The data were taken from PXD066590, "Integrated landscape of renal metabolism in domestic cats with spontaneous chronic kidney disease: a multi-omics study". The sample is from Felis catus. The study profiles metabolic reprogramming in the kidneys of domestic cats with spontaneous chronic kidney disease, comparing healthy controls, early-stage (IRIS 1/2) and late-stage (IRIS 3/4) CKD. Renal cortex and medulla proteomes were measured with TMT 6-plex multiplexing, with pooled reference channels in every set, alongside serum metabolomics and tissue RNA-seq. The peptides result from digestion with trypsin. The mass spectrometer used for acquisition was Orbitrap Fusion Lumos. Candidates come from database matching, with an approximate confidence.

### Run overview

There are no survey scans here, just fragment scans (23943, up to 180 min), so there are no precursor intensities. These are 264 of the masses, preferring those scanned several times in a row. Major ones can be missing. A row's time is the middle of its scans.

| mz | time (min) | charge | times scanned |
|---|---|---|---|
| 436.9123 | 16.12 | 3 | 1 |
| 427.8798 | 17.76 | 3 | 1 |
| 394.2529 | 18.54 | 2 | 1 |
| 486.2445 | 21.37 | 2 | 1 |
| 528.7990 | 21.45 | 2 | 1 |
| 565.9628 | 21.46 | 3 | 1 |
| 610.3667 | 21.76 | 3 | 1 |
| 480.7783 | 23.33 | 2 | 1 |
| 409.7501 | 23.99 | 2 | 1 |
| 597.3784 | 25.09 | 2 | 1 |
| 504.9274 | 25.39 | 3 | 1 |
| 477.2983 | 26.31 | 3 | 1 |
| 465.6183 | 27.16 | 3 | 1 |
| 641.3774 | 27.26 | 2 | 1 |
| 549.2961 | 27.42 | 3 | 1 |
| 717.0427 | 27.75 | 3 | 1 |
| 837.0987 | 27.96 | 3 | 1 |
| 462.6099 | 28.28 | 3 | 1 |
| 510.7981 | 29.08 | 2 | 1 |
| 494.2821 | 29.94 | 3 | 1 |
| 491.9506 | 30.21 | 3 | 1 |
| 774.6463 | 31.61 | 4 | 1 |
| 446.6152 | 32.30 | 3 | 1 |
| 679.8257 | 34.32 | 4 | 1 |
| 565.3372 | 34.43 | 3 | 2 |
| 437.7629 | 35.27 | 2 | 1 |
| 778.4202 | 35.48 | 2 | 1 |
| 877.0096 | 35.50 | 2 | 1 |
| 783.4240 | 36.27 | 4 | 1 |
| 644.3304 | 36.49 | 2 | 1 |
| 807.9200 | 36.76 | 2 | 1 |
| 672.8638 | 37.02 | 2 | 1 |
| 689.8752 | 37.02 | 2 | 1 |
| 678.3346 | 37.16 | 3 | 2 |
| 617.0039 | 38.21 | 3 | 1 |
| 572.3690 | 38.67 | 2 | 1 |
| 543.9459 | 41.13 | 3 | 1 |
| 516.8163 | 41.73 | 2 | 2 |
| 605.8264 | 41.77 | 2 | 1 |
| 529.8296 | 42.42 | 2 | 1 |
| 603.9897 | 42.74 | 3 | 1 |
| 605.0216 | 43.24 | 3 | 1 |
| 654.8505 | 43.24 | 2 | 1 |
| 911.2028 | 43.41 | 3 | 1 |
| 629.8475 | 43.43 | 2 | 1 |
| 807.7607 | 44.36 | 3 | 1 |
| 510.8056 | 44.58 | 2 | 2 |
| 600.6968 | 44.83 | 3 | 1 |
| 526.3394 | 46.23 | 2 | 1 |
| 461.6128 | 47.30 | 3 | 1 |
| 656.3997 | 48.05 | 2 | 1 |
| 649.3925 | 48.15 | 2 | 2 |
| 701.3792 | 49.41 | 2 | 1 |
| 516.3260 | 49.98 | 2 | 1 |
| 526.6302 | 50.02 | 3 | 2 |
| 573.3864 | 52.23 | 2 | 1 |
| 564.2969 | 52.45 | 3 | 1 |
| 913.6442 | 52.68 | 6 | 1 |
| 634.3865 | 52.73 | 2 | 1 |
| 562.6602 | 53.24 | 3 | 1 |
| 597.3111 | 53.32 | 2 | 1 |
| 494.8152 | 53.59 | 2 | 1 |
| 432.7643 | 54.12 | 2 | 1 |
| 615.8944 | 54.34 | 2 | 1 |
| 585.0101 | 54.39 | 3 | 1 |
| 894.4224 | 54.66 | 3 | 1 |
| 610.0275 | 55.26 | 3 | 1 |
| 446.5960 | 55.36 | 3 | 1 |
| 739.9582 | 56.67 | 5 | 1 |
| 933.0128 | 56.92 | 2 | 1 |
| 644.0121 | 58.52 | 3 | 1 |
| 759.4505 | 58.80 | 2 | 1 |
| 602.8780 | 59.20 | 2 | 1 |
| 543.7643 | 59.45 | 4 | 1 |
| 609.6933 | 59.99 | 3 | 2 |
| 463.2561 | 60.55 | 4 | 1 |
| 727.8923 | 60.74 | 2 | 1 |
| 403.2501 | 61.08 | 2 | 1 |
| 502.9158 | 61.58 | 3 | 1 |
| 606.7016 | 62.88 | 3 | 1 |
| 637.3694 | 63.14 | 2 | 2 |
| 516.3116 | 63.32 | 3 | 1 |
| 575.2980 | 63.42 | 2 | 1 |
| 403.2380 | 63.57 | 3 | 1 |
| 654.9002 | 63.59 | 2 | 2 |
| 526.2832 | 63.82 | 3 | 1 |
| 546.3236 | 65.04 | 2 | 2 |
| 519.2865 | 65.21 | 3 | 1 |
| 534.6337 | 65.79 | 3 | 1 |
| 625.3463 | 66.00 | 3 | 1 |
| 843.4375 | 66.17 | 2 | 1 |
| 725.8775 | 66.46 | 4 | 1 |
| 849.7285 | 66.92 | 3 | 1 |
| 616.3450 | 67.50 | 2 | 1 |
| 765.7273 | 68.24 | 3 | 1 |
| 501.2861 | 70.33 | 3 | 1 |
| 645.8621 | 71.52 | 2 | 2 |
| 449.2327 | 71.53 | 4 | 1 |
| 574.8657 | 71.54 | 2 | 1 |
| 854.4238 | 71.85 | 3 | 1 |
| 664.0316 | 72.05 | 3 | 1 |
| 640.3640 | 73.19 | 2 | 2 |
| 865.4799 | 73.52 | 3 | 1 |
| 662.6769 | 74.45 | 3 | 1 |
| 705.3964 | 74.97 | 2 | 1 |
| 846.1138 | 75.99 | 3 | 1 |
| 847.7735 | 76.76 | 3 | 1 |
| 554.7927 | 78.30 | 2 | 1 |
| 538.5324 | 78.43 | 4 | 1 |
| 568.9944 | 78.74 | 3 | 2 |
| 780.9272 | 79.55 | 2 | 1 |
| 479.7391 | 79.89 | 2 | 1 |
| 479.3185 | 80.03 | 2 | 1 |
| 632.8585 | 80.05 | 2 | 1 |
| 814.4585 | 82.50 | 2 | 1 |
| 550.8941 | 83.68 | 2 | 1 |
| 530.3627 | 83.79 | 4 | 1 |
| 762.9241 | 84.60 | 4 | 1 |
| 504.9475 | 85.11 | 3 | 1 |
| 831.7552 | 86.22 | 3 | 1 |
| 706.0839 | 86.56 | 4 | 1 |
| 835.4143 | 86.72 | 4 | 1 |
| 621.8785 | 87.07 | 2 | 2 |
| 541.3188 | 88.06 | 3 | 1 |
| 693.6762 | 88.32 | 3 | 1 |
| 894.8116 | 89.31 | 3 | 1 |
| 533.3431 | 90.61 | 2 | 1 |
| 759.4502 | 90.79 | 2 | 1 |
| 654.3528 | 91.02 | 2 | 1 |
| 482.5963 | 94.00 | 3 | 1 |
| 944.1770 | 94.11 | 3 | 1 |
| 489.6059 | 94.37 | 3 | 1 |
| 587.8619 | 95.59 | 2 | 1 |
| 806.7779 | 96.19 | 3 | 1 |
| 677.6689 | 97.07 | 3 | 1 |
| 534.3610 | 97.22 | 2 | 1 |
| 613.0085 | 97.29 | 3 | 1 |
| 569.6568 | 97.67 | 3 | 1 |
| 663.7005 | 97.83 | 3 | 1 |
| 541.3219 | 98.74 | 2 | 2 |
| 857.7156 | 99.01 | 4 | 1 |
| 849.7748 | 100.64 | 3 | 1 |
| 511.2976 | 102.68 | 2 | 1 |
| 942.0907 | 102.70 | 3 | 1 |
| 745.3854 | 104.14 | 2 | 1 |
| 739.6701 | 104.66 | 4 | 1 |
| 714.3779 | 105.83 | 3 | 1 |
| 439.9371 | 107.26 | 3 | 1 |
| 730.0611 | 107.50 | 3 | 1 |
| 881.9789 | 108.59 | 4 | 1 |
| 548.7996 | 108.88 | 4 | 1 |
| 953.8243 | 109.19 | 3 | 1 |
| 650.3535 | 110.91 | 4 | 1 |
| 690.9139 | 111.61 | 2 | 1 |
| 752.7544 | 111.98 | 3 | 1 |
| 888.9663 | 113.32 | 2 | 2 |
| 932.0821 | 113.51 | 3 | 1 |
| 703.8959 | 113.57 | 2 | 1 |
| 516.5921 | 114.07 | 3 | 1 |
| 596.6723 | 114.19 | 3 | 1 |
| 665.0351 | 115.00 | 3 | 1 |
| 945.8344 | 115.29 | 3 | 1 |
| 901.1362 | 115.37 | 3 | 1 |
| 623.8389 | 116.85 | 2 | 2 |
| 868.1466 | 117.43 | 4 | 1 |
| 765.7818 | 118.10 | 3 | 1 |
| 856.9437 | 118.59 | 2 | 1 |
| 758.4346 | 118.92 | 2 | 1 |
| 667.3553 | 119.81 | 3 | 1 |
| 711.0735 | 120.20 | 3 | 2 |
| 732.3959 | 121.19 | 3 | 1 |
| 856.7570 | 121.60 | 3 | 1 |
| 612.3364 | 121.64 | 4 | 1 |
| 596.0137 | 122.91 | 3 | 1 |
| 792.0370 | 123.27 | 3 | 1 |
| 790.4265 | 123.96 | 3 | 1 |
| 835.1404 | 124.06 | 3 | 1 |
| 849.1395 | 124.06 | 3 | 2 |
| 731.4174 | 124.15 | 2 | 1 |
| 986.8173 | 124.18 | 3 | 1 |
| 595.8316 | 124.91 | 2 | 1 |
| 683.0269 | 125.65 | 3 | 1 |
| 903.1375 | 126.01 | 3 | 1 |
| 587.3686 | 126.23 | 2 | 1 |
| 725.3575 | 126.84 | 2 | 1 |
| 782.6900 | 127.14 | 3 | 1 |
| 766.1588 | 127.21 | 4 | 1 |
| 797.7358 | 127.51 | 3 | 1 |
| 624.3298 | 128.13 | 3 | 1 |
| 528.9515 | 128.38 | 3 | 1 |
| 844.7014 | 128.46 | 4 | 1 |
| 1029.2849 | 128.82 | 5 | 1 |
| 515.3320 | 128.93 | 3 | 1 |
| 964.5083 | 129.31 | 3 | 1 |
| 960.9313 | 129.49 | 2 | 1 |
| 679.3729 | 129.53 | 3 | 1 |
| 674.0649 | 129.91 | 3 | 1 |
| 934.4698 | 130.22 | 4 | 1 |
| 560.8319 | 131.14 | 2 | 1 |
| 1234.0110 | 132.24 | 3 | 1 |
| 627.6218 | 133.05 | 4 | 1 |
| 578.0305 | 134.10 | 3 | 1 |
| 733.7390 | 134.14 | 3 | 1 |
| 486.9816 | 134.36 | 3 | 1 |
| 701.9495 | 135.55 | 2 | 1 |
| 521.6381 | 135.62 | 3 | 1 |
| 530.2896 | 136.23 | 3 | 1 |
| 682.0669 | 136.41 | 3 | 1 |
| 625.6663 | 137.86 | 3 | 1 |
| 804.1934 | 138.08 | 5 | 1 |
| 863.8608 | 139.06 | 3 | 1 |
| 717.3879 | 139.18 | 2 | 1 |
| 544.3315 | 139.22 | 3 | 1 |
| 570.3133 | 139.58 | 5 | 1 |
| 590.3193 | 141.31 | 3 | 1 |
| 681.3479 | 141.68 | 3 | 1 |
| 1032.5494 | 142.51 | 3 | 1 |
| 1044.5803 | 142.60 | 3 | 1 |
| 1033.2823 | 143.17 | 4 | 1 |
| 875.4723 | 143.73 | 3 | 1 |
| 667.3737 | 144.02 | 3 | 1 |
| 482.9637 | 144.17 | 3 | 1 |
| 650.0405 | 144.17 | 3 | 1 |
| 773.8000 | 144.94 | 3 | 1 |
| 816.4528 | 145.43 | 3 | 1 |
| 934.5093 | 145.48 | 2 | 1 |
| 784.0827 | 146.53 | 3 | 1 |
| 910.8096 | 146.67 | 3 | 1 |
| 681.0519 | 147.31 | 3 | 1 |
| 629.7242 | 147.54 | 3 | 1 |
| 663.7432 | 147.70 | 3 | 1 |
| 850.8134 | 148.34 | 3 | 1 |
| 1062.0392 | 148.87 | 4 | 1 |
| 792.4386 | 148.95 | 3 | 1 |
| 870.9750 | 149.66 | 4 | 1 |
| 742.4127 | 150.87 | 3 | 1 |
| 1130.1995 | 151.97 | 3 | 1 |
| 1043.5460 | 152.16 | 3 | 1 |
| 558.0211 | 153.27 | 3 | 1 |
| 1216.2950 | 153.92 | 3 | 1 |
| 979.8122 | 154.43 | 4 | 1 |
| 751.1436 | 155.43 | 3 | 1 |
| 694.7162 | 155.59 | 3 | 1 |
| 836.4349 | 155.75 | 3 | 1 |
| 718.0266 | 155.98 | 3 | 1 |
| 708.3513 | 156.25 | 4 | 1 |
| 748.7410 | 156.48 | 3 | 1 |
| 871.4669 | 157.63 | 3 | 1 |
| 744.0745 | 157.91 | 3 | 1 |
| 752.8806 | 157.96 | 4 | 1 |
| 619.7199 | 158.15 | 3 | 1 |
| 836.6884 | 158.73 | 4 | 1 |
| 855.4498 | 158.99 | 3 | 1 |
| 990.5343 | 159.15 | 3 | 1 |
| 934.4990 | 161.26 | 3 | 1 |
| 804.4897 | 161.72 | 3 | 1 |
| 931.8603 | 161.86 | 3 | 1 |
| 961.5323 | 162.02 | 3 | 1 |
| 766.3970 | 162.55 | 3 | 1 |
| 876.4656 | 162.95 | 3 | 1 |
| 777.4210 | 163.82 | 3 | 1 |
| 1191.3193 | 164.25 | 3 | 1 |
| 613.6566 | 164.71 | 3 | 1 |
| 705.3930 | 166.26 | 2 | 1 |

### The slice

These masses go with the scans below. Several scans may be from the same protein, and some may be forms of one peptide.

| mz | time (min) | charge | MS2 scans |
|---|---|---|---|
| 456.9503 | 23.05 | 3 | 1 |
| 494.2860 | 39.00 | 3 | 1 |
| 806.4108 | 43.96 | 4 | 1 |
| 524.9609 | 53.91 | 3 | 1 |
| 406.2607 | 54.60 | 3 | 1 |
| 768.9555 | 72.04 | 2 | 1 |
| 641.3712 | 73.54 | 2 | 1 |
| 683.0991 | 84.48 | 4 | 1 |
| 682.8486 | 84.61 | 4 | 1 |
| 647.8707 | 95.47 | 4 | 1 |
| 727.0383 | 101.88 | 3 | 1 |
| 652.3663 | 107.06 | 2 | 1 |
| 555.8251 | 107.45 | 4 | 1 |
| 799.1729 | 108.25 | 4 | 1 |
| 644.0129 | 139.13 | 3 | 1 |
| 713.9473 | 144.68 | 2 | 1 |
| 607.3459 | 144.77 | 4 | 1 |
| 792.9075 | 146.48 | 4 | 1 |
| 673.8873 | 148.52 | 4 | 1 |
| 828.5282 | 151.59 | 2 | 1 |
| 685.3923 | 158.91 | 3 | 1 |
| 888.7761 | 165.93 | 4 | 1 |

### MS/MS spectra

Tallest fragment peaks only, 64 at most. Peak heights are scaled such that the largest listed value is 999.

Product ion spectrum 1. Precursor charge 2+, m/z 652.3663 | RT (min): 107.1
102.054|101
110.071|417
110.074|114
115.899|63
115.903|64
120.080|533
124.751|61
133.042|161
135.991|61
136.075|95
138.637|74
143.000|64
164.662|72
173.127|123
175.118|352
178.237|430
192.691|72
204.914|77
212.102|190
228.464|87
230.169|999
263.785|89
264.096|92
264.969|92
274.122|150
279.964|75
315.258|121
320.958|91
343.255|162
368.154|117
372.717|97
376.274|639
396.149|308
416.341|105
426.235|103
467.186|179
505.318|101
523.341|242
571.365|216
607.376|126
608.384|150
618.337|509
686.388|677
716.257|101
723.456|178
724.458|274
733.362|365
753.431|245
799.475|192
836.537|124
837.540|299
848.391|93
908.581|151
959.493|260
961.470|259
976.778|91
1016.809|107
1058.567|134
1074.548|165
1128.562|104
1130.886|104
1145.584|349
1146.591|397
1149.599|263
Fragment matches: immonium C(cam) at 133.042, y1 at 175.118, tag ion at 230.169, a1 at 315.258, b1 at 343.255, b3 at 571.365, y5 at 618.337, b4 at 686.388, y6 at 733.362, b5 at 799.475, y7 at 848.391, b6 at 959.493, y8 at 961.470, b7 at 1058.567
Best match: (tmt)-ILDDIC(cam)VAR
Confidence: high, 99%
From: Lysine--tRNA ligase (KARS1, A0ABI7W7T6)

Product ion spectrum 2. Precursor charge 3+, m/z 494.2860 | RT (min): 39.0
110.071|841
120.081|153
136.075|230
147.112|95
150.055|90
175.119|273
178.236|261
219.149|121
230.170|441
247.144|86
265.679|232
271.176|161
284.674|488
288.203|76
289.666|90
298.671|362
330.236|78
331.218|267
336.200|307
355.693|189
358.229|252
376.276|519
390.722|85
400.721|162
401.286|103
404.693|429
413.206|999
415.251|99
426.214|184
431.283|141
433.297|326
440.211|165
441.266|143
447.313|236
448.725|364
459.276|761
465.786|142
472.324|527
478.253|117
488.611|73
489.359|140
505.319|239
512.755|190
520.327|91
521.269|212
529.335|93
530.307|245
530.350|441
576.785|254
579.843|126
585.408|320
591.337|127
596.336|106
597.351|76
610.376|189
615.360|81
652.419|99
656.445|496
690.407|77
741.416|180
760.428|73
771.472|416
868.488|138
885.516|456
Fragment matches: immonium H at 110.071, y1 at 175.119, tag ion at 230.170, y2-17 at 271.176, y2 at 288.203, b4-18^2 at 289.666, b4^2 at 298.671, a2 at 330.236, b5^2 at 355.693, b2 at 358.229, y3 at 401.286, b6-17^2 at 404.693, b6^2 at 413.206, a3 at 431.283, b7-17^2 at 440.211, b3-18 at 441.266, b7^2 at 448.725, b3 at 459.276, y4 at 472.324, p-17^3 at 488.611, y5 at 585.408, b4 at 596.336, y6 at 656.445, y7 at 771.472, y8-17 at 868.488, y8 at 885.516
Best match: (tmt)-GATHNDALAILR
Confidence: high, 99%
From: Pro-interleukin-16 (IL16, A0ABI7ZVL7)

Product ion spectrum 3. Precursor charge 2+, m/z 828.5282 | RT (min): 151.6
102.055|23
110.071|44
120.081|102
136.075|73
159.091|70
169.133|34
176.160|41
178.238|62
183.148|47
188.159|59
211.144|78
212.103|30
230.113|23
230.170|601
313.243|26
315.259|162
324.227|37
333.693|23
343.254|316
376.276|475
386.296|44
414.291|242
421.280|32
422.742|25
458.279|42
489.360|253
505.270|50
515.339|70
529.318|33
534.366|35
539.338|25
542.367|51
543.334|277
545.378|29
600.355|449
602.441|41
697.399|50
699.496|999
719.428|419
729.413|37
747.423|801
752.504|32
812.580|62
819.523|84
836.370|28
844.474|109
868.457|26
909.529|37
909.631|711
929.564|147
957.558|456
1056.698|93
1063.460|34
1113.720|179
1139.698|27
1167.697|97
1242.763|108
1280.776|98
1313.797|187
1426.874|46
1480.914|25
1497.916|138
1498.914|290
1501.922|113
Fragment matches: immonium E at 102.055, immonium F at 120.081, int(PL-28) at 183.148, int(PL) at 211.144, tag ion at 230.170, a1 at 315.259, int(LPL) at 324.227, b1 at 343.254, y1 at 376.276, a2 at 386.296, b2 at 414.291, int(PLPL) at 421.280, y2 at 489.360, a3 at 515.339, int(PLPLL) at 534.366, b3 at 543.334, b4 at 600.355, y3 at 602.441, y4 at 699.496, a5 at 719.428, b5-18 at 729.413, b5 at 747.423, y5 at 812.580, p-18^2 at 819.523, b6 at 844.474, y6 at 909.631, a7 at 929.564, b7 at 957.558, y7 at 1056.698, y8 at 1113.720, a9 at 1139.698, b9 at 1167.697, y9 at 1242.763, b10 at 1280.776, y10 at 1313.797
Best match: (tmt)-LAEGFPLPLLK(tmt)
Confidence: high, 99%
From: Lipopolysaccharide-binding protein (LBP, A0ABI8A2Q5)

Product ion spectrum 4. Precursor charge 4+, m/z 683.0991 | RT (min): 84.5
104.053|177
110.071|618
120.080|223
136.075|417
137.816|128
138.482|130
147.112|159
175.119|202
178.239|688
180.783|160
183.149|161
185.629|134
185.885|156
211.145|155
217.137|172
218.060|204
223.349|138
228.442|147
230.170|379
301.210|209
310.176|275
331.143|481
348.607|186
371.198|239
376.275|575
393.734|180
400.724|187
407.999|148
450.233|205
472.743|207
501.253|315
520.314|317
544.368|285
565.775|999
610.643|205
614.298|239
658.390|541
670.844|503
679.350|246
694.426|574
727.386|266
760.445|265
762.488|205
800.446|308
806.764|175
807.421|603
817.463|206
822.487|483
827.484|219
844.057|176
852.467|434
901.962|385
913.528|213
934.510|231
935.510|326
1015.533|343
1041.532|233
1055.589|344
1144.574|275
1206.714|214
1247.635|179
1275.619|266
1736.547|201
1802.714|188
Fragment matches: immonium M at 104.053, immonium H at 110.071, immonium Y at 136.075, y1 at 175.119, tag ion at 230.170, b1 at 301.210, b6^2 at 472.743, b7^2 at 501.253, b8^2 at 565.775, b9^2 at 614.298, y5 at 658.390, b10^2 at 670.844, b11^2 at 727.386, b5 at 807.421, y7 at 852.467, y8 at 1015.533, y9 at 1144.574, y10 at 1275.619
Best match: (tmt)-AYQSQHGEPLLMEYGHQELLR via the M+1 peak
Confidence: high, 99%
From: UDP-glucose--hexose-1-phosphate uridylyltransferase (GALT, A0ABI7XJB3)

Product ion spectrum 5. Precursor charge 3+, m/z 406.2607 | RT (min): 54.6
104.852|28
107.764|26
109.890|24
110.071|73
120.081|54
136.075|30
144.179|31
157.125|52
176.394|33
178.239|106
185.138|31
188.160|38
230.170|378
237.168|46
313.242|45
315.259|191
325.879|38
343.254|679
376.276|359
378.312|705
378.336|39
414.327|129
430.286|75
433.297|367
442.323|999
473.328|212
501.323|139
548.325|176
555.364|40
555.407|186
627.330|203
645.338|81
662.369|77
Fragment matches: tag ion at 230.170, a1 at 315.259, b1 at 343.254, y1 at 376.276, a2 at 414.327, y2 at 433.297, b2 at 442.323, y3 at 548.325, b3 at 555.407, y4-17 at 645.338, y4 at 662.369
Best match: (tmt)-LVINDGK(tmt)
Confidence: fairly high, 95%
From: HIT domain-containing protein (SPAG8, A0ABI7X428)

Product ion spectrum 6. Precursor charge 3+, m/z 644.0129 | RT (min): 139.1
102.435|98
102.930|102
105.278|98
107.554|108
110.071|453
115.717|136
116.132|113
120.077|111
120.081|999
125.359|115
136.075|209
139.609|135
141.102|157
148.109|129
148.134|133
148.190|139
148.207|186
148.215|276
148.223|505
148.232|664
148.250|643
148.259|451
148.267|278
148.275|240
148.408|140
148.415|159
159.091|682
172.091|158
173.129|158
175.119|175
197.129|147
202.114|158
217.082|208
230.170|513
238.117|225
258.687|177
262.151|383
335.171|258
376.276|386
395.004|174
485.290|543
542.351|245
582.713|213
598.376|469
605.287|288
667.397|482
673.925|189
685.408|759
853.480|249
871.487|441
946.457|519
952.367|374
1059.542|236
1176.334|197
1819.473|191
Fragment matches: immonium W at 159.091, y1 at 175.119, tag ion at 230.170, y2 at 262.151, b3 at 485.290, b4 at 598.376, y5 at 605.287, b5-18 at 667.397, b5 at 685.408, b6-18 at 853.480, b6 at 871.487, y8 at 946.457, y9 at 1059.542
Best match: (tmt)-SPAISWINNLEVDSR
Confidence: high, 99%
From: UDP-glucose glycoprotein glucosyltransferase 1 (UGGT1, A0ABI7YAP5)

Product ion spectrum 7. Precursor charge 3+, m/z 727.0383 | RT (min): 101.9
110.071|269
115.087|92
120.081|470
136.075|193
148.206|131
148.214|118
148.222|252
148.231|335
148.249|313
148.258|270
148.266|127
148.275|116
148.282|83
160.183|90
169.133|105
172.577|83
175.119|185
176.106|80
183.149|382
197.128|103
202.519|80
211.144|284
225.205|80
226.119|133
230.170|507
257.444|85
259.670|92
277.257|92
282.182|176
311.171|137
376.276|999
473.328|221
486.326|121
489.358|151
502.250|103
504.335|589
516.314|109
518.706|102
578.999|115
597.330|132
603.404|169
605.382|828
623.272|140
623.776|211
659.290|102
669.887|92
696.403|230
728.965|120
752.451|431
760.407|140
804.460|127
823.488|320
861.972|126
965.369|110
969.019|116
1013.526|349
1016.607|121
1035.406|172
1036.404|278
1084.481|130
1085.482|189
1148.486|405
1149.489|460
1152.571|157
Fragment matches: none made
Best match: unknown

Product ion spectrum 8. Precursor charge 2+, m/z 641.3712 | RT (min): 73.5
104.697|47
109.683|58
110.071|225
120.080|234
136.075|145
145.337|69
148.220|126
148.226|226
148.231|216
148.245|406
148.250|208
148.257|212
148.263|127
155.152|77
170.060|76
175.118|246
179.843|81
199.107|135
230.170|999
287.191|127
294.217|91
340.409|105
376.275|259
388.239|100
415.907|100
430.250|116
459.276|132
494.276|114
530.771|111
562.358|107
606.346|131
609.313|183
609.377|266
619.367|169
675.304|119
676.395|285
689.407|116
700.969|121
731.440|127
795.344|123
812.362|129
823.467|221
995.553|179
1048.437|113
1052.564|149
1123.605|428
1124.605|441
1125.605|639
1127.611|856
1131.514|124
Fragment matches: immonium F at 120.080, tag ion at 230.170, b1 at 287.191, y1 at 376.275, b2 at 388.239, b3 at 459.276, y2 at 562.358, b4 at 606.346, y3 at 619.367, y4 at 676.395, y5 at 823.467, y7 at 995.553
Best match: (tmt)-GTAFGGWK(tmt)
Confidence: high, 99%
From: S-(hydroxymethyl)glutathione dehydrogenase (ADH5, A0ABI7ZZ88)

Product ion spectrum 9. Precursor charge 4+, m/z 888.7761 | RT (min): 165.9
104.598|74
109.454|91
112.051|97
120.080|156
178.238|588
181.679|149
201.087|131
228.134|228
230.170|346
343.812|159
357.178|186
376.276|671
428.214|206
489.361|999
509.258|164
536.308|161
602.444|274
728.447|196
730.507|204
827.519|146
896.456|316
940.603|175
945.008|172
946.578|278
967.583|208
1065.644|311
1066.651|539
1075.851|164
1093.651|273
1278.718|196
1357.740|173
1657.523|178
Fragment matches: immonium F at 120.080, int(EA) at 201.087, b2 at 228.134, tag ion at 230.170, b3 at 357.178, y1 at 376.276, b4 at 428.214, y2 at 489.361, y3 at 602.444, int(QEIK(tmt)) at 728.447, y4 at 730.507, y6 at 946.578, y7 at 1093.651, y10 at 1278.718
Best match: NLEAIVQEIK(tmt)PTALIGVAAIGGAFSEQILK(tmt)
Confidence: fairly high, 90%
From: Malic enzyme (ME1, A0ABI7X4M8)

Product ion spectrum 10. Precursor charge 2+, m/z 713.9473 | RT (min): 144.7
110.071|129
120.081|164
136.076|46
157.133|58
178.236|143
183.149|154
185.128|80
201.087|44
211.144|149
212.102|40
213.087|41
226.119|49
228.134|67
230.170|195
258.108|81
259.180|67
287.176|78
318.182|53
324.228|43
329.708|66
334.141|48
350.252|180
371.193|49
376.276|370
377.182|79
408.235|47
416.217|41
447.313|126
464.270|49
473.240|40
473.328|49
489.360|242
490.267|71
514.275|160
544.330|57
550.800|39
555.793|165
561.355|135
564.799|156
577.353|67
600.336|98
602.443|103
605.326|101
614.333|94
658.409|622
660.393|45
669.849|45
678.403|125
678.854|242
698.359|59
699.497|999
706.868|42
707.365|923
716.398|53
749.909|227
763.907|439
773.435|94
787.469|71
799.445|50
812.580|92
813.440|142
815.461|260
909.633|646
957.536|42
Against scan 3, this peptide measures about 229.16 Da lighter. Shared peaks include scan 3's y1, y2, y3, y4, y5 and y6. Moved by the same mass: scan 3's b2 to 185.128, b4 to 371.193.
Fragment matches: immonium F at 120.081, a2 at 157.133, b2 at 185.128, tag ion at 230.170, int(AEG) at 258.108, int(LPL) at 324.228, int(EGF) at 334.141, b4 at 371.193, y1 at 376.276, y2 at 489.360, y3 at 602.443, y4 at 699.497, y5 at 812.580, y6 at 909.633
Best match: LAEGFPLPLLK(tmt)
Confidence: high, 99%
From: Lipopolysaccharide-binding protein (LBP, A0ABI8A2Q5)

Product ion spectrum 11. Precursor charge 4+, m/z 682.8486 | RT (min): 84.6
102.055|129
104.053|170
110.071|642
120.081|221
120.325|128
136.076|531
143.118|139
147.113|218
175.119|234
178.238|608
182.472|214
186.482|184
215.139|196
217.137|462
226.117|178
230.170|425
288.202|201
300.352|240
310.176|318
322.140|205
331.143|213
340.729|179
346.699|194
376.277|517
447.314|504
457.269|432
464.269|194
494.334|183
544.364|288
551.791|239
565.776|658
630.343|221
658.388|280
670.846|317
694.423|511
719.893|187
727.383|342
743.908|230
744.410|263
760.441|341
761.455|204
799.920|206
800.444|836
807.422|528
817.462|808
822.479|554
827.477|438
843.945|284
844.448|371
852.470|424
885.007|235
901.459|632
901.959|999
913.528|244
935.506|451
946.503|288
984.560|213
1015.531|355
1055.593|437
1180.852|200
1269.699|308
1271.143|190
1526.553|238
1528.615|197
Fragment matches: immonium E at 102.055, immonium M at 104.053, immonium H at 110.071, immonium Y at 136.076, y1 at 175.119, tag ion at 230.170, y2 at 288.202, b2 at 464.269, b8^2 at 565.776, y5 at 658.388, b10^2 at 670.846, b11^2 at 727.383, y13^2 at 799.920, b5 at 807.422, y7 at 852.470, y8 at 1015.531
Best match: (tmt)-AYQSQHGEPLLMEYGHQELLR
Confidence: high, 99%
From: UDP-glucose--hexose-1-phosphate uridylyltransferase (GALT, A0ABI7XJB3)

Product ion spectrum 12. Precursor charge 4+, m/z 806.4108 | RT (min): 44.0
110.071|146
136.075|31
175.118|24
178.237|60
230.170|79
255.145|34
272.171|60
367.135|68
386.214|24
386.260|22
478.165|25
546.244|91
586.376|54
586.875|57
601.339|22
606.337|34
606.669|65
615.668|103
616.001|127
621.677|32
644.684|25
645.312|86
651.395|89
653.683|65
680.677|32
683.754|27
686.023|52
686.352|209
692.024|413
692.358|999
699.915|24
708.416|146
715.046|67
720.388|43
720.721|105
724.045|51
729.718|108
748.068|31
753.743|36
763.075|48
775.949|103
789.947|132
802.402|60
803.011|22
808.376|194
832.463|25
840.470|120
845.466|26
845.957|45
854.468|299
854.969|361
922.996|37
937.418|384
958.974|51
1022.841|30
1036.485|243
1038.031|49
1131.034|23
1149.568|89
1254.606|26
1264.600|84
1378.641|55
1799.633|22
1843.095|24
Fragment matches: immonium H at 110.071, immonium Y at 136.075, y1 at 175.118, tag ion at 230.170, y2-17 at 255.145, y2 at 272.171, int(HND) at 367.135, y3 at 386.214, y4 at 546.244, b3 at 586.376, b6^2 at 586.875, b11^3 at 615.668, b11^3+i at 616.001, y5 at 645.312, b7^2 at 651.395, b12^3 at 653.683, b13^3 at 692.024, b13^3+i at 692.358, b8^2 at 708.416, b14^3 at 729.718, b9^2 at 789.947, y6 at 808.376, b10-18^2 at 845.466, b10-17^2 at 845.957, b10^2 at 854.468, b10^2+i at 854.969, b11^2 at 922.996, y7 at 937.418, y8 at 1036.485, y9 at 1149.568, y10 at 1264.600, y11 at 1378.641
Best match: VK(tmt)ETQK(tmt)ENYEHNDLVEYVC(cam)NPR
Confidence: high, 99%
From: Sushi domain-containing protein (CFH, A0ABI7ZF47)

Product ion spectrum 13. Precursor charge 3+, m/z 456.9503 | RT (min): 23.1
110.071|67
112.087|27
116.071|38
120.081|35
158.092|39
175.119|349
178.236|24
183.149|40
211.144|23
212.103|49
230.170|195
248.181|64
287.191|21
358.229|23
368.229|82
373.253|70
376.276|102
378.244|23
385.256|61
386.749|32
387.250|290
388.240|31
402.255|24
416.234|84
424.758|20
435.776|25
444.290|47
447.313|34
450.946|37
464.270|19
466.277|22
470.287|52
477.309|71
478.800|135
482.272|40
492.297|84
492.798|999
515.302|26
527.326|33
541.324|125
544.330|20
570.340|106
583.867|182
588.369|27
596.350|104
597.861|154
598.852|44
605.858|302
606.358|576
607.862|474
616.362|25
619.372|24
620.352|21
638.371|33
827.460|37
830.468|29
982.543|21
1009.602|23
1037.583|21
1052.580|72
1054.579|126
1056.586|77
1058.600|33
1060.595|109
Fragment matches: immonium R-17 at 112.087, y1-17 at 158.092, y1 at 175.119, int(PL-28) at 183.149, int(PL) at 211.144, int(PN) at 212.103, tag ion at 230.170, b1 at 287.191, y3-17 at 368.229, b3-18^2 at 378.244, y3 at 385.256, b3^2 at 387.250, a2 at 388.240, b2 at 416.234, b4^2 at 435.776, p-18^3 at 450.946, y6^2 at 477.309, y4-17 at 482.272, b5^2 at 492.798, b6^2 at 541.324, y5 at 596.350, b7^2 at 597.861
Best match: (tmt)-GEK(tmt)PNPLR
Confidence: high, 99%
From: Platelet-activating factor acetylhydrolase IB subunit alpha2 (PAFAH1B2, A0ABI8AD62)

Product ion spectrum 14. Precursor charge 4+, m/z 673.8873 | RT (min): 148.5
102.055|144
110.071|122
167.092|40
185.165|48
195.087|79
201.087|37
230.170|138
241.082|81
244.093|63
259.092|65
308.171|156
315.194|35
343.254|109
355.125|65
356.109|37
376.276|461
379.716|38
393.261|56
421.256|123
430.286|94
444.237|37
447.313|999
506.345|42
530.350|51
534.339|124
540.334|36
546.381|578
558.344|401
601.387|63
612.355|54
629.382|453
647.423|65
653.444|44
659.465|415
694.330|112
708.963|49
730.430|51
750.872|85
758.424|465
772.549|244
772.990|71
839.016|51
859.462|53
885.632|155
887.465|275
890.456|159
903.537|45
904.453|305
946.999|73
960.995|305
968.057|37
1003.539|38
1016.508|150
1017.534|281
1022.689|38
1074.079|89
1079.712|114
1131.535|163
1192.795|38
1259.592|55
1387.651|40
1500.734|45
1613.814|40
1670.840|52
Fragment matches: immonium E at 102.055, immonium H at 110.071, int(GH-28) at 167.092, int(GH) at 195.087, int(AE) at 201.087, tag ion at 230.170, int(EE-18) at 241.082, int(DQ) at 244.093, int(EE) at 259.092, int(LGH) at 308.171, b1 at 343.254, y1 at 376.276, int(LLGH) at 421.256, b2 at 430.286, y2 at 447.313, a3 at 530.350, b3-18 at 540.334, y3 at 546.381, b3 at 558.344, a4 at 601.387, b4-17 at 612.355, b4 at 629.382, y10^2 at 653.444, y4 at 659.465, y11-17^2 at 708.963, a5 at 730.430, b5 at 758.424, y5 at 772.549, y12-17^2 at 772.990, y13^2 at 839.016, y6 at 885.632, b6 at 887.465, y14^2 at 903.537, b14^2 at 904.453, b15^2 at 960.995, y15^2 at 968.057, b7 at 1016.508, b16^2 at 1017.534, y7 at 1022.689, b17^2 at 1074.079, y8 at 1079.712, b8 at 1131.535, y9 at 1192.795, b9 at 1259.592, b10 at 1387.651, b11 at 1500.734, b12 at 1613.814, b13 at 1670.840
Best match: (tmt)-ISQAEEEDQQLLGHLLLVAK(tmt)
Confidence: high, 99%
From: HIT domain-containing protein (SPAG8, A0ABI7X428)

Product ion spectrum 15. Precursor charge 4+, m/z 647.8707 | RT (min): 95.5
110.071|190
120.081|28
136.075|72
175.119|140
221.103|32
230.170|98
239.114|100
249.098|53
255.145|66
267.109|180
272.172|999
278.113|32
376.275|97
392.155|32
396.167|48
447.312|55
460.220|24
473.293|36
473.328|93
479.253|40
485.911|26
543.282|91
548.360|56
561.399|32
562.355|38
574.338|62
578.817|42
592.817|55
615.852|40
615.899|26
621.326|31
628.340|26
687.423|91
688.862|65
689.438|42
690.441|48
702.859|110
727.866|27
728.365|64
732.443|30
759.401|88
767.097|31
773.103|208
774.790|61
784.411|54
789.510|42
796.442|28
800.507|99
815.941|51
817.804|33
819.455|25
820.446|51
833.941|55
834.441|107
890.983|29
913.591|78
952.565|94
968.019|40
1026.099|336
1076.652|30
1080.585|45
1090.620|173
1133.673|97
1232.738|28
Fragment matches: immonium H at 110.071, immonium F at 120.081, immonium Y at 136.075, y1 at 175.119, tag ion at 230.170, a2 at 239.114, b2-18 at 249.098, y2-17 at 255.145, b2 at 267.109, y2 at 272.172, b3-18 at 396.167, int(K(tmt)D) at 473.293, b6^2 at 479.253, b7^2 at 543.282, int(FGK(tmt)) at 562.355, int(TK(tmt)D) at 574.338, b8^2 at 592.817, b9^2 at 621.326, int(LTK(tmt)D) at 687.423, b10^2 at 702.859, b11^2 at 759.401, b16^3 at 773.103, y16^3 at 774.790, b12^2 at 815.941, y17^3 at 817.804
Best match: HEFGK(tmt)EQVGYLLLTK(tmt)DPR
Confidence: high, 99%
From: Alpha-1-acid glycoprotein (ORM1, A0ABI7WZE4)

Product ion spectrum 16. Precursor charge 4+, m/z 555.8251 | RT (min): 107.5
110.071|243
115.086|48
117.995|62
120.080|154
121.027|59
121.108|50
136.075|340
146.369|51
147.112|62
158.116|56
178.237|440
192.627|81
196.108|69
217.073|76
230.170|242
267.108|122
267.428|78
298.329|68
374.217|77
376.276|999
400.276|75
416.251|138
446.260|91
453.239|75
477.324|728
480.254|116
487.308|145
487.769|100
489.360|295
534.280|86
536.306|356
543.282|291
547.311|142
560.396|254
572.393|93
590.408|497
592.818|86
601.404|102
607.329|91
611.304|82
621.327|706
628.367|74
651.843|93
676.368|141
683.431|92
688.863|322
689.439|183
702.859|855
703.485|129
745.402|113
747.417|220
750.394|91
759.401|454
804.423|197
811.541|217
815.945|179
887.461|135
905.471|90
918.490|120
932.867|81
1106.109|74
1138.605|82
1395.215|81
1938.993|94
Against scan 15, the neutral mass is about 368.18 Da lighter. Shared peaks include scan 15's b2, b7^2, b8^2, b9^2, b10^2, b11^2 and b12^2.
Fragment matches: immonium H at 110.071, immonium F at 120.080, immonium Y at 136.075, tag ion at 230.170, b2 at 267.108, y1 at 376.276, y5-17^2 at 400.276, y2 at 477.324, int(K(tmt)E) at 487.308, b7-18^2 at 534.280, b7^2 at 543.282, y3-18 at 572.393, y3 at 590.408, b8^2 at 592.818, b9^2 at 621.327, b10^2 at 702.859, y4 at 703.485, b11-18^2 at 750.394, b11^2 at 759.401, b12^2 at 815.945
Best match: HEFGK(tmt)EQVGYLLLTK(tmt)
Confidence: high, 99%
From: Alpha-1-acid glycoprotein (ORM1, A0ABI7WZE4)

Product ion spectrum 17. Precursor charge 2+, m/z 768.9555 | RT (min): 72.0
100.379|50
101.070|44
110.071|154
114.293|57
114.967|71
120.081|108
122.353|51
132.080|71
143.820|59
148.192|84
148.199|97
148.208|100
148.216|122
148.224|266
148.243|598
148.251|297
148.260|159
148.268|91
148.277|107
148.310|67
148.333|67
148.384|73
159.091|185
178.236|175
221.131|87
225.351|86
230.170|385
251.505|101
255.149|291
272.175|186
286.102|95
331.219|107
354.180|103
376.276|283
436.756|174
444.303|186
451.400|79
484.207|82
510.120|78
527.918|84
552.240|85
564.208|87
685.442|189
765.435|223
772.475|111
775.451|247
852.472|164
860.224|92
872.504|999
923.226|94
Fragment matches: immonium Q at 101.070, tag ion at 230.170, b1 at 331.219, y1 at 376.276, b2 at 444.303, b4 at 685.442, y4 at 765.435, b5 at 772.475, y5 at 852.472
Best match: (tmt)-TILQSPYEK(tmt)
Confidence: high, 99%
From: Syntrophin beta 1 (SNTB1, A0ABI7Y0W7)

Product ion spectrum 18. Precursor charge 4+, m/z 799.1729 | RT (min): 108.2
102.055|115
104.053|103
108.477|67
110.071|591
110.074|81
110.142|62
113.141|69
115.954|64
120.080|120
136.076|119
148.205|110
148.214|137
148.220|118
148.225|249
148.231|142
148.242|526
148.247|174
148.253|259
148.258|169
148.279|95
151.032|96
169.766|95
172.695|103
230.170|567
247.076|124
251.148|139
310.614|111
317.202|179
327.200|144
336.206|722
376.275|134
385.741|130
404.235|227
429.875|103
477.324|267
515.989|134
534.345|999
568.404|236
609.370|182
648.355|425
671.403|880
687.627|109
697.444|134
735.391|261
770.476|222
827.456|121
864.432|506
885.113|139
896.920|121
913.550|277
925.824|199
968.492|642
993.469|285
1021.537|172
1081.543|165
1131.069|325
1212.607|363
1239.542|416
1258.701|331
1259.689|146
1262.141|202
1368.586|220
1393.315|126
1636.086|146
Fragment matches: immonium E at 102.055, immonium M at 104.053, immonium H at 110.071, immonium F at 120.080, immonium Y at 136.076, tag ion at 230.170, int(MD) at 247.076, b1 at 317.202, y4-18^2 at 327.200, y4^2 at 336.206, y1 at 376.275, y5^2 at 385.741, b2 at 404.235, y2 at 477.324, y3 at 534.345, int(PLK(tmt)) at 568.404, y12^3 at 609.370, b4 at 648.355, y4 at 671.403, int(EPLK(tmt)) at 697.444, b5 at 735.391, y5 at 770.476, b6 at 864.432, y12^2 at 913.550, b13^2 at 968.492, b7 at 993.469, b15^2 at 1081.543, b16^2 at 1131.069, b17^2 at 1212.607, b9 at 1239.542, y9 at 1258.701, b18^2 at 1262.141, b10 at 1368.586
Best match: (tmt)-SSPFSEEMDEPLK(tmt)PEVYVHGTK(tmt)
Confidence: high, 99%
From: Sushi domain-containing protein (CFH, A0ABI7ZF47)

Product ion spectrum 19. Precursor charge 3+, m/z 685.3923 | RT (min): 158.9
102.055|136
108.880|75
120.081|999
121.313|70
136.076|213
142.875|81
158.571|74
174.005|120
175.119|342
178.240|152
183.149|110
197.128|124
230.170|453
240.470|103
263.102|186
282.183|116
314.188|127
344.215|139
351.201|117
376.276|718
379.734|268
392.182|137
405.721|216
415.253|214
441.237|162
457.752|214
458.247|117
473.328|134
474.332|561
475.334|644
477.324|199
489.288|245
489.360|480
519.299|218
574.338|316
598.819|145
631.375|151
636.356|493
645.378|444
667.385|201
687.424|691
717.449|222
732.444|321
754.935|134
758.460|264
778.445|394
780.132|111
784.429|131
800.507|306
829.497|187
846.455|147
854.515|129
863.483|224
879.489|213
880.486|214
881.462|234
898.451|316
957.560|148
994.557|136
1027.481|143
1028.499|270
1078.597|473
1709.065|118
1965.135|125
Fragment matches: immonium E at 102.055, immonium Y at 136.076, tag ion at 230.170, y1 at 376.276, int(IYD) at 392.182, y2 at 489.360, b4 at 574.338, b5 at 687.424, y4 at 732.444, b6 at 800.507, y5-17 at 846.455, y5 at 863.483, b8 at 1078.597
Best match: (tmt)-GSSLIIYDIMNELK(tmt)
Confidence: high, 99%
From: Small ribosomal subunit protein mS39 (PTCD3, A0ABI7VZY3)
Apparently also in the isolation window: (tmt)-STAFFDEFTFLELTR [z=3] - y1 at 175.119, b3 at 489.288, y5 at 631.375, b4 at 636.356, y6 at 778.445, y7 at 879.489, b6 at 898.451

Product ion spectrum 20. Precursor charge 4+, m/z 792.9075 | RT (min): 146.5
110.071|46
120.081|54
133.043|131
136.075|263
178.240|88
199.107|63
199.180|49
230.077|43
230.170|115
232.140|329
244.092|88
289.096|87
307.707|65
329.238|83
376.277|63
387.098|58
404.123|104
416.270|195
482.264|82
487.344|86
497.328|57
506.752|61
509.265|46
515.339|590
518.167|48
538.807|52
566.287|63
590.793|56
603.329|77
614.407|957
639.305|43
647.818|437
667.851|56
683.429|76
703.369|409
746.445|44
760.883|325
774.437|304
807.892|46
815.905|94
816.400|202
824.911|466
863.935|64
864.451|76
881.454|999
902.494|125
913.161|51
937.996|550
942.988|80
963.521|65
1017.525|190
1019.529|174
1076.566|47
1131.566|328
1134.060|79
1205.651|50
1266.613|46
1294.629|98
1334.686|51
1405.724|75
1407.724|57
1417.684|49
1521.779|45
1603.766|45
Fragment matches: immonium C(cam) at 133.043, immonium Y at 136.075, int(DN) at 230.077, tag ion at 230.170, y2 at 232.140, int(QD) at 244.092, int(C(cam)Q) at 289.096, b1 at 329.238, int(C(cam)QD) at 404.123, b2 at 416.270, y6^2 at 482.264, a3 at 487.344, b3-18 at 497.328, b3 at 515.339, int(C(cam)QDN) at 518.167, y7^2 at 538.807, y8^2 at 603.329, b4 at 614.407, y9^2 at 667.851, y10^2 at 703.369, a5 at 746.445, y11^2 at 760.883, b5 at 774.437, y12-18^2 at 815.905, y12-17^2 at 816.400, y12^2 at 824.911, y5 at 864.451, y13^2 at 881.454, b6 at 902.494, y14^2 at 937.996, y6 at 963.521, b7 at 1017.525, y15^2 at 1019.529, b8 at 1131.566, y17^2 at 1134.060, y8 at 1205.651, b9 at 1294.629, y9 at 1334.686, y10 at 1405.724, b10 at 1407.724
Best match: (tmt)-VSVVC(cam)QDNYIIQDAEEIVC(cam)K(tmt)DGR
Confidence: high, 99%
From: Sushi domain-containing protein (CFH, A0ABI7ZF47)

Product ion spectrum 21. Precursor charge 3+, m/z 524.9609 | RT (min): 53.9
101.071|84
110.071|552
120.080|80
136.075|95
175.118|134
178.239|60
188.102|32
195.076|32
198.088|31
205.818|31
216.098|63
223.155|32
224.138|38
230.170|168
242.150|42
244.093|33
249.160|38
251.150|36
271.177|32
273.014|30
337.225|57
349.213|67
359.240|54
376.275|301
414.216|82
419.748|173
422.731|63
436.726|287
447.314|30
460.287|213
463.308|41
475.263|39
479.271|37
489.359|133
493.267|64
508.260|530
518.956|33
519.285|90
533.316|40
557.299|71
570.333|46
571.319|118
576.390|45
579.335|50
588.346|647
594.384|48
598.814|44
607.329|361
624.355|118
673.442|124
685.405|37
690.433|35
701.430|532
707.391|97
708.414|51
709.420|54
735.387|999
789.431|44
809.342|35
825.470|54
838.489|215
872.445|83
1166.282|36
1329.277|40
Fragment matches: immonium Q at 101.071, immonium H at 110.071, immonium Y at 136.075, y1 at 175.118, int(HL-28) at 223.155, tag ion at 230.170, int(LQ) at 242.150, int(HL) at 251.150, y2-17 at 271.177, y3 at 359.240, y7^2 at 419.748, b5^2 at 436.726, y4 at 460.287, y8-17^2 at 475.263, b6^2 at 493.267, b2 at 508.260, p-18^3 at 518.956, p-17^3 at 519.285, y9^2 at 533.316, b7^2 at 557.299, y5-18 at 570.333, y5-17 at 571.319, a3 at 579.335, y5 at 588.346, b8-18^2 at 598.814, b3 at 607.329, y6 at 701.430, a4 at 707.391, b4 at 735.387, y7 at 838.489, b5 at 872.445
Best match: (tmt)-YDVQHLQTALR
Confidence: high, 99%
From: Golgi SNAP receptor complex member 2 (GOSR2, A0ABI7XWC0)

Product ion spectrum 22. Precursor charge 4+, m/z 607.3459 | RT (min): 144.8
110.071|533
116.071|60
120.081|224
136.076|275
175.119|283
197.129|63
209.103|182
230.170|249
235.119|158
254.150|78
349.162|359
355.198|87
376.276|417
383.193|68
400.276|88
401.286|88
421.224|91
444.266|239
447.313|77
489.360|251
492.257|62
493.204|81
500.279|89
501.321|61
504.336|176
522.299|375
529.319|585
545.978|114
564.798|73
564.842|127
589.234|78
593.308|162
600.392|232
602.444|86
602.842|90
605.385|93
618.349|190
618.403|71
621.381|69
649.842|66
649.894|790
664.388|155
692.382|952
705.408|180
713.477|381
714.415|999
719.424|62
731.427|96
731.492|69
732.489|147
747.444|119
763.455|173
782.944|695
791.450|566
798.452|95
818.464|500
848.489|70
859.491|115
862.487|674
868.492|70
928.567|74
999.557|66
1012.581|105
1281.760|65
Fragment matches: immonium H at 110.071, immonium Y at 136.076, y1 at 175.119, int(AH) at 209.103, tag ion at 230.170, b2 at 400.276, y3 at 401.286, b7^2 at 500.279, a3 at 501.321, y13^3 at 522.299, b3 at 529.319, y14^3 at 545.978, b8^2 at 564.798, y9^2 at 564.842, b9^2 at 593.308, p-18^4 at 602.842, y10^2 at 621.381, y11^2 at 649.894, a4 at 664.388, b4 at 692.382, y12-18^2 at 705.408, y12^2 at 714.415, a5 at 763.455, y13^2 at 782.944, b5 at 791.450, y6-17 at 798.452, y14^2 at 818.464, y15-17^2 at 859.491, b6 at 862.487, y7 at 928.567, y8-17 at 1012.581, y11-17 at 1281.760
Best match: (tmt)-GLEYVAHEGLVTLREELLR
Confidence: high, 99%
From: Lipopolysaccharide-binding protein (LBP, A0ABI8A2Q5)

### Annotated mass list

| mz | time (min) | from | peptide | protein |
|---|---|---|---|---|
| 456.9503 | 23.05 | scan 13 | (tmt)-GEK(tmt)PNPLR | PAFAH1B2 |
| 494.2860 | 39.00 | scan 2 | (tmt)-GATHNDALAILR | IL16 |
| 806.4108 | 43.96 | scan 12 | VK(tmt)ETQK(tmt)ENYEHNDLVEYVC(cam)NPR | CFH |
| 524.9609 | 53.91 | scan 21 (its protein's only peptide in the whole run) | (tmt)-YDVQHLQTALR | GOSR2 (rests on one peptide) |
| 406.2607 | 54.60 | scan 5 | (tmt)-LVINDGK(tmt) | SPAG8 |
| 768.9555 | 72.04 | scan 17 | (tmt)-TILQSPYEK(tmt) | SNTB1 |
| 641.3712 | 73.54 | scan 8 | (tmt)-GTAFGGWK(tmt) | ADH5 |
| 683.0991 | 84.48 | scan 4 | (tmt)-AYQSQHGEPLLMEYGHQELLR via the M+1 peak | GALT |
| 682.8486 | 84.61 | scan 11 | (tmt)-AYQSQHGEPLLMEYGHQELLR | GALT |
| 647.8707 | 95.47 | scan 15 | HEFGK(tmt)EQVGYLLLTK(tmt)DPR | ORM1 |
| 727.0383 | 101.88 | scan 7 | unlabelled | - |
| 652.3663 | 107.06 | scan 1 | (tmt)-ILDDIC(cam)VAR | KARS1 |
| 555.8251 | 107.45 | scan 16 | HEFGK(tmt)EQVGYLLLTK(tmt) | ORM1 |
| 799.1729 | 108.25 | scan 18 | (tmt)-SSPFSEEMDEPLK(tmt)PEVYVHGTK(tmt) | CFH |
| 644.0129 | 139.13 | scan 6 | (tmt)-SPAISWINNLEVDSR | UGGT1 |
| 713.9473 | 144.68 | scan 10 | LAEGFPLPLLK(tmt) | LBP |
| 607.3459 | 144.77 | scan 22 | (tmt)-GLEYVAHEGLVTLREELLR | LBP |
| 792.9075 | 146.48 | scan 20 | (tmt)-VSVVC(cam)QDNYIIQDAEEIVC(cam)K(tmt)DGR | CFH |
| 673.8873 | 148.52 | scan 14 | (tmt)-ISQAEEEDQQLLGHLLLVAK(tmt) | SPAG8 |
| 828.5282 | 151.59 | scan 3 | (tmt)-LAEGFPLPLLK(tmt) | LBP |
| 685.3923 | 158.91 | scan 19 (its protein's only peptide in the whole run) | (tmt)-GSSLIIYDIMNELK(tmt) | PTCD3 (rests on one peptide) |
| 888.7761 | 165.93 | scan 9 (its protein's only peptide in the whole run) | NLEAIVQEIK(tmt)PTALIGVAAIGGAFSEQILK(tmt) | ME1 (rests on one peptide) |

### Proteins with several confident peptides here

- Scans 3, 10 and 22: 2 peptides of Lipopolysaccharide-binding protein (LBP, A0ABI8A2Q5). These scans cover residues 38-56 and 460-470 of its 497 residues.
- Scans 5 and 14: 2 peptides of HIT domain-containing protein (SPAG8, A0ABI7X428). These scans cover residues 112-131 and 145-151 of its 175 residues.
- Scans 12, 18 and 20: 3 peptides of Sushi domain-containing protein (CFH, A0ABI7ZF47). These scans cover residues 640-661, 834-856 and 882-903 of its 1181 residues.
- Scans 15 and 16: 2 peptides of Alpha-1-acid glycoprotein (ORM1, A0ABI7WZE4). These scans cover residues 109-126 of its 201 residues.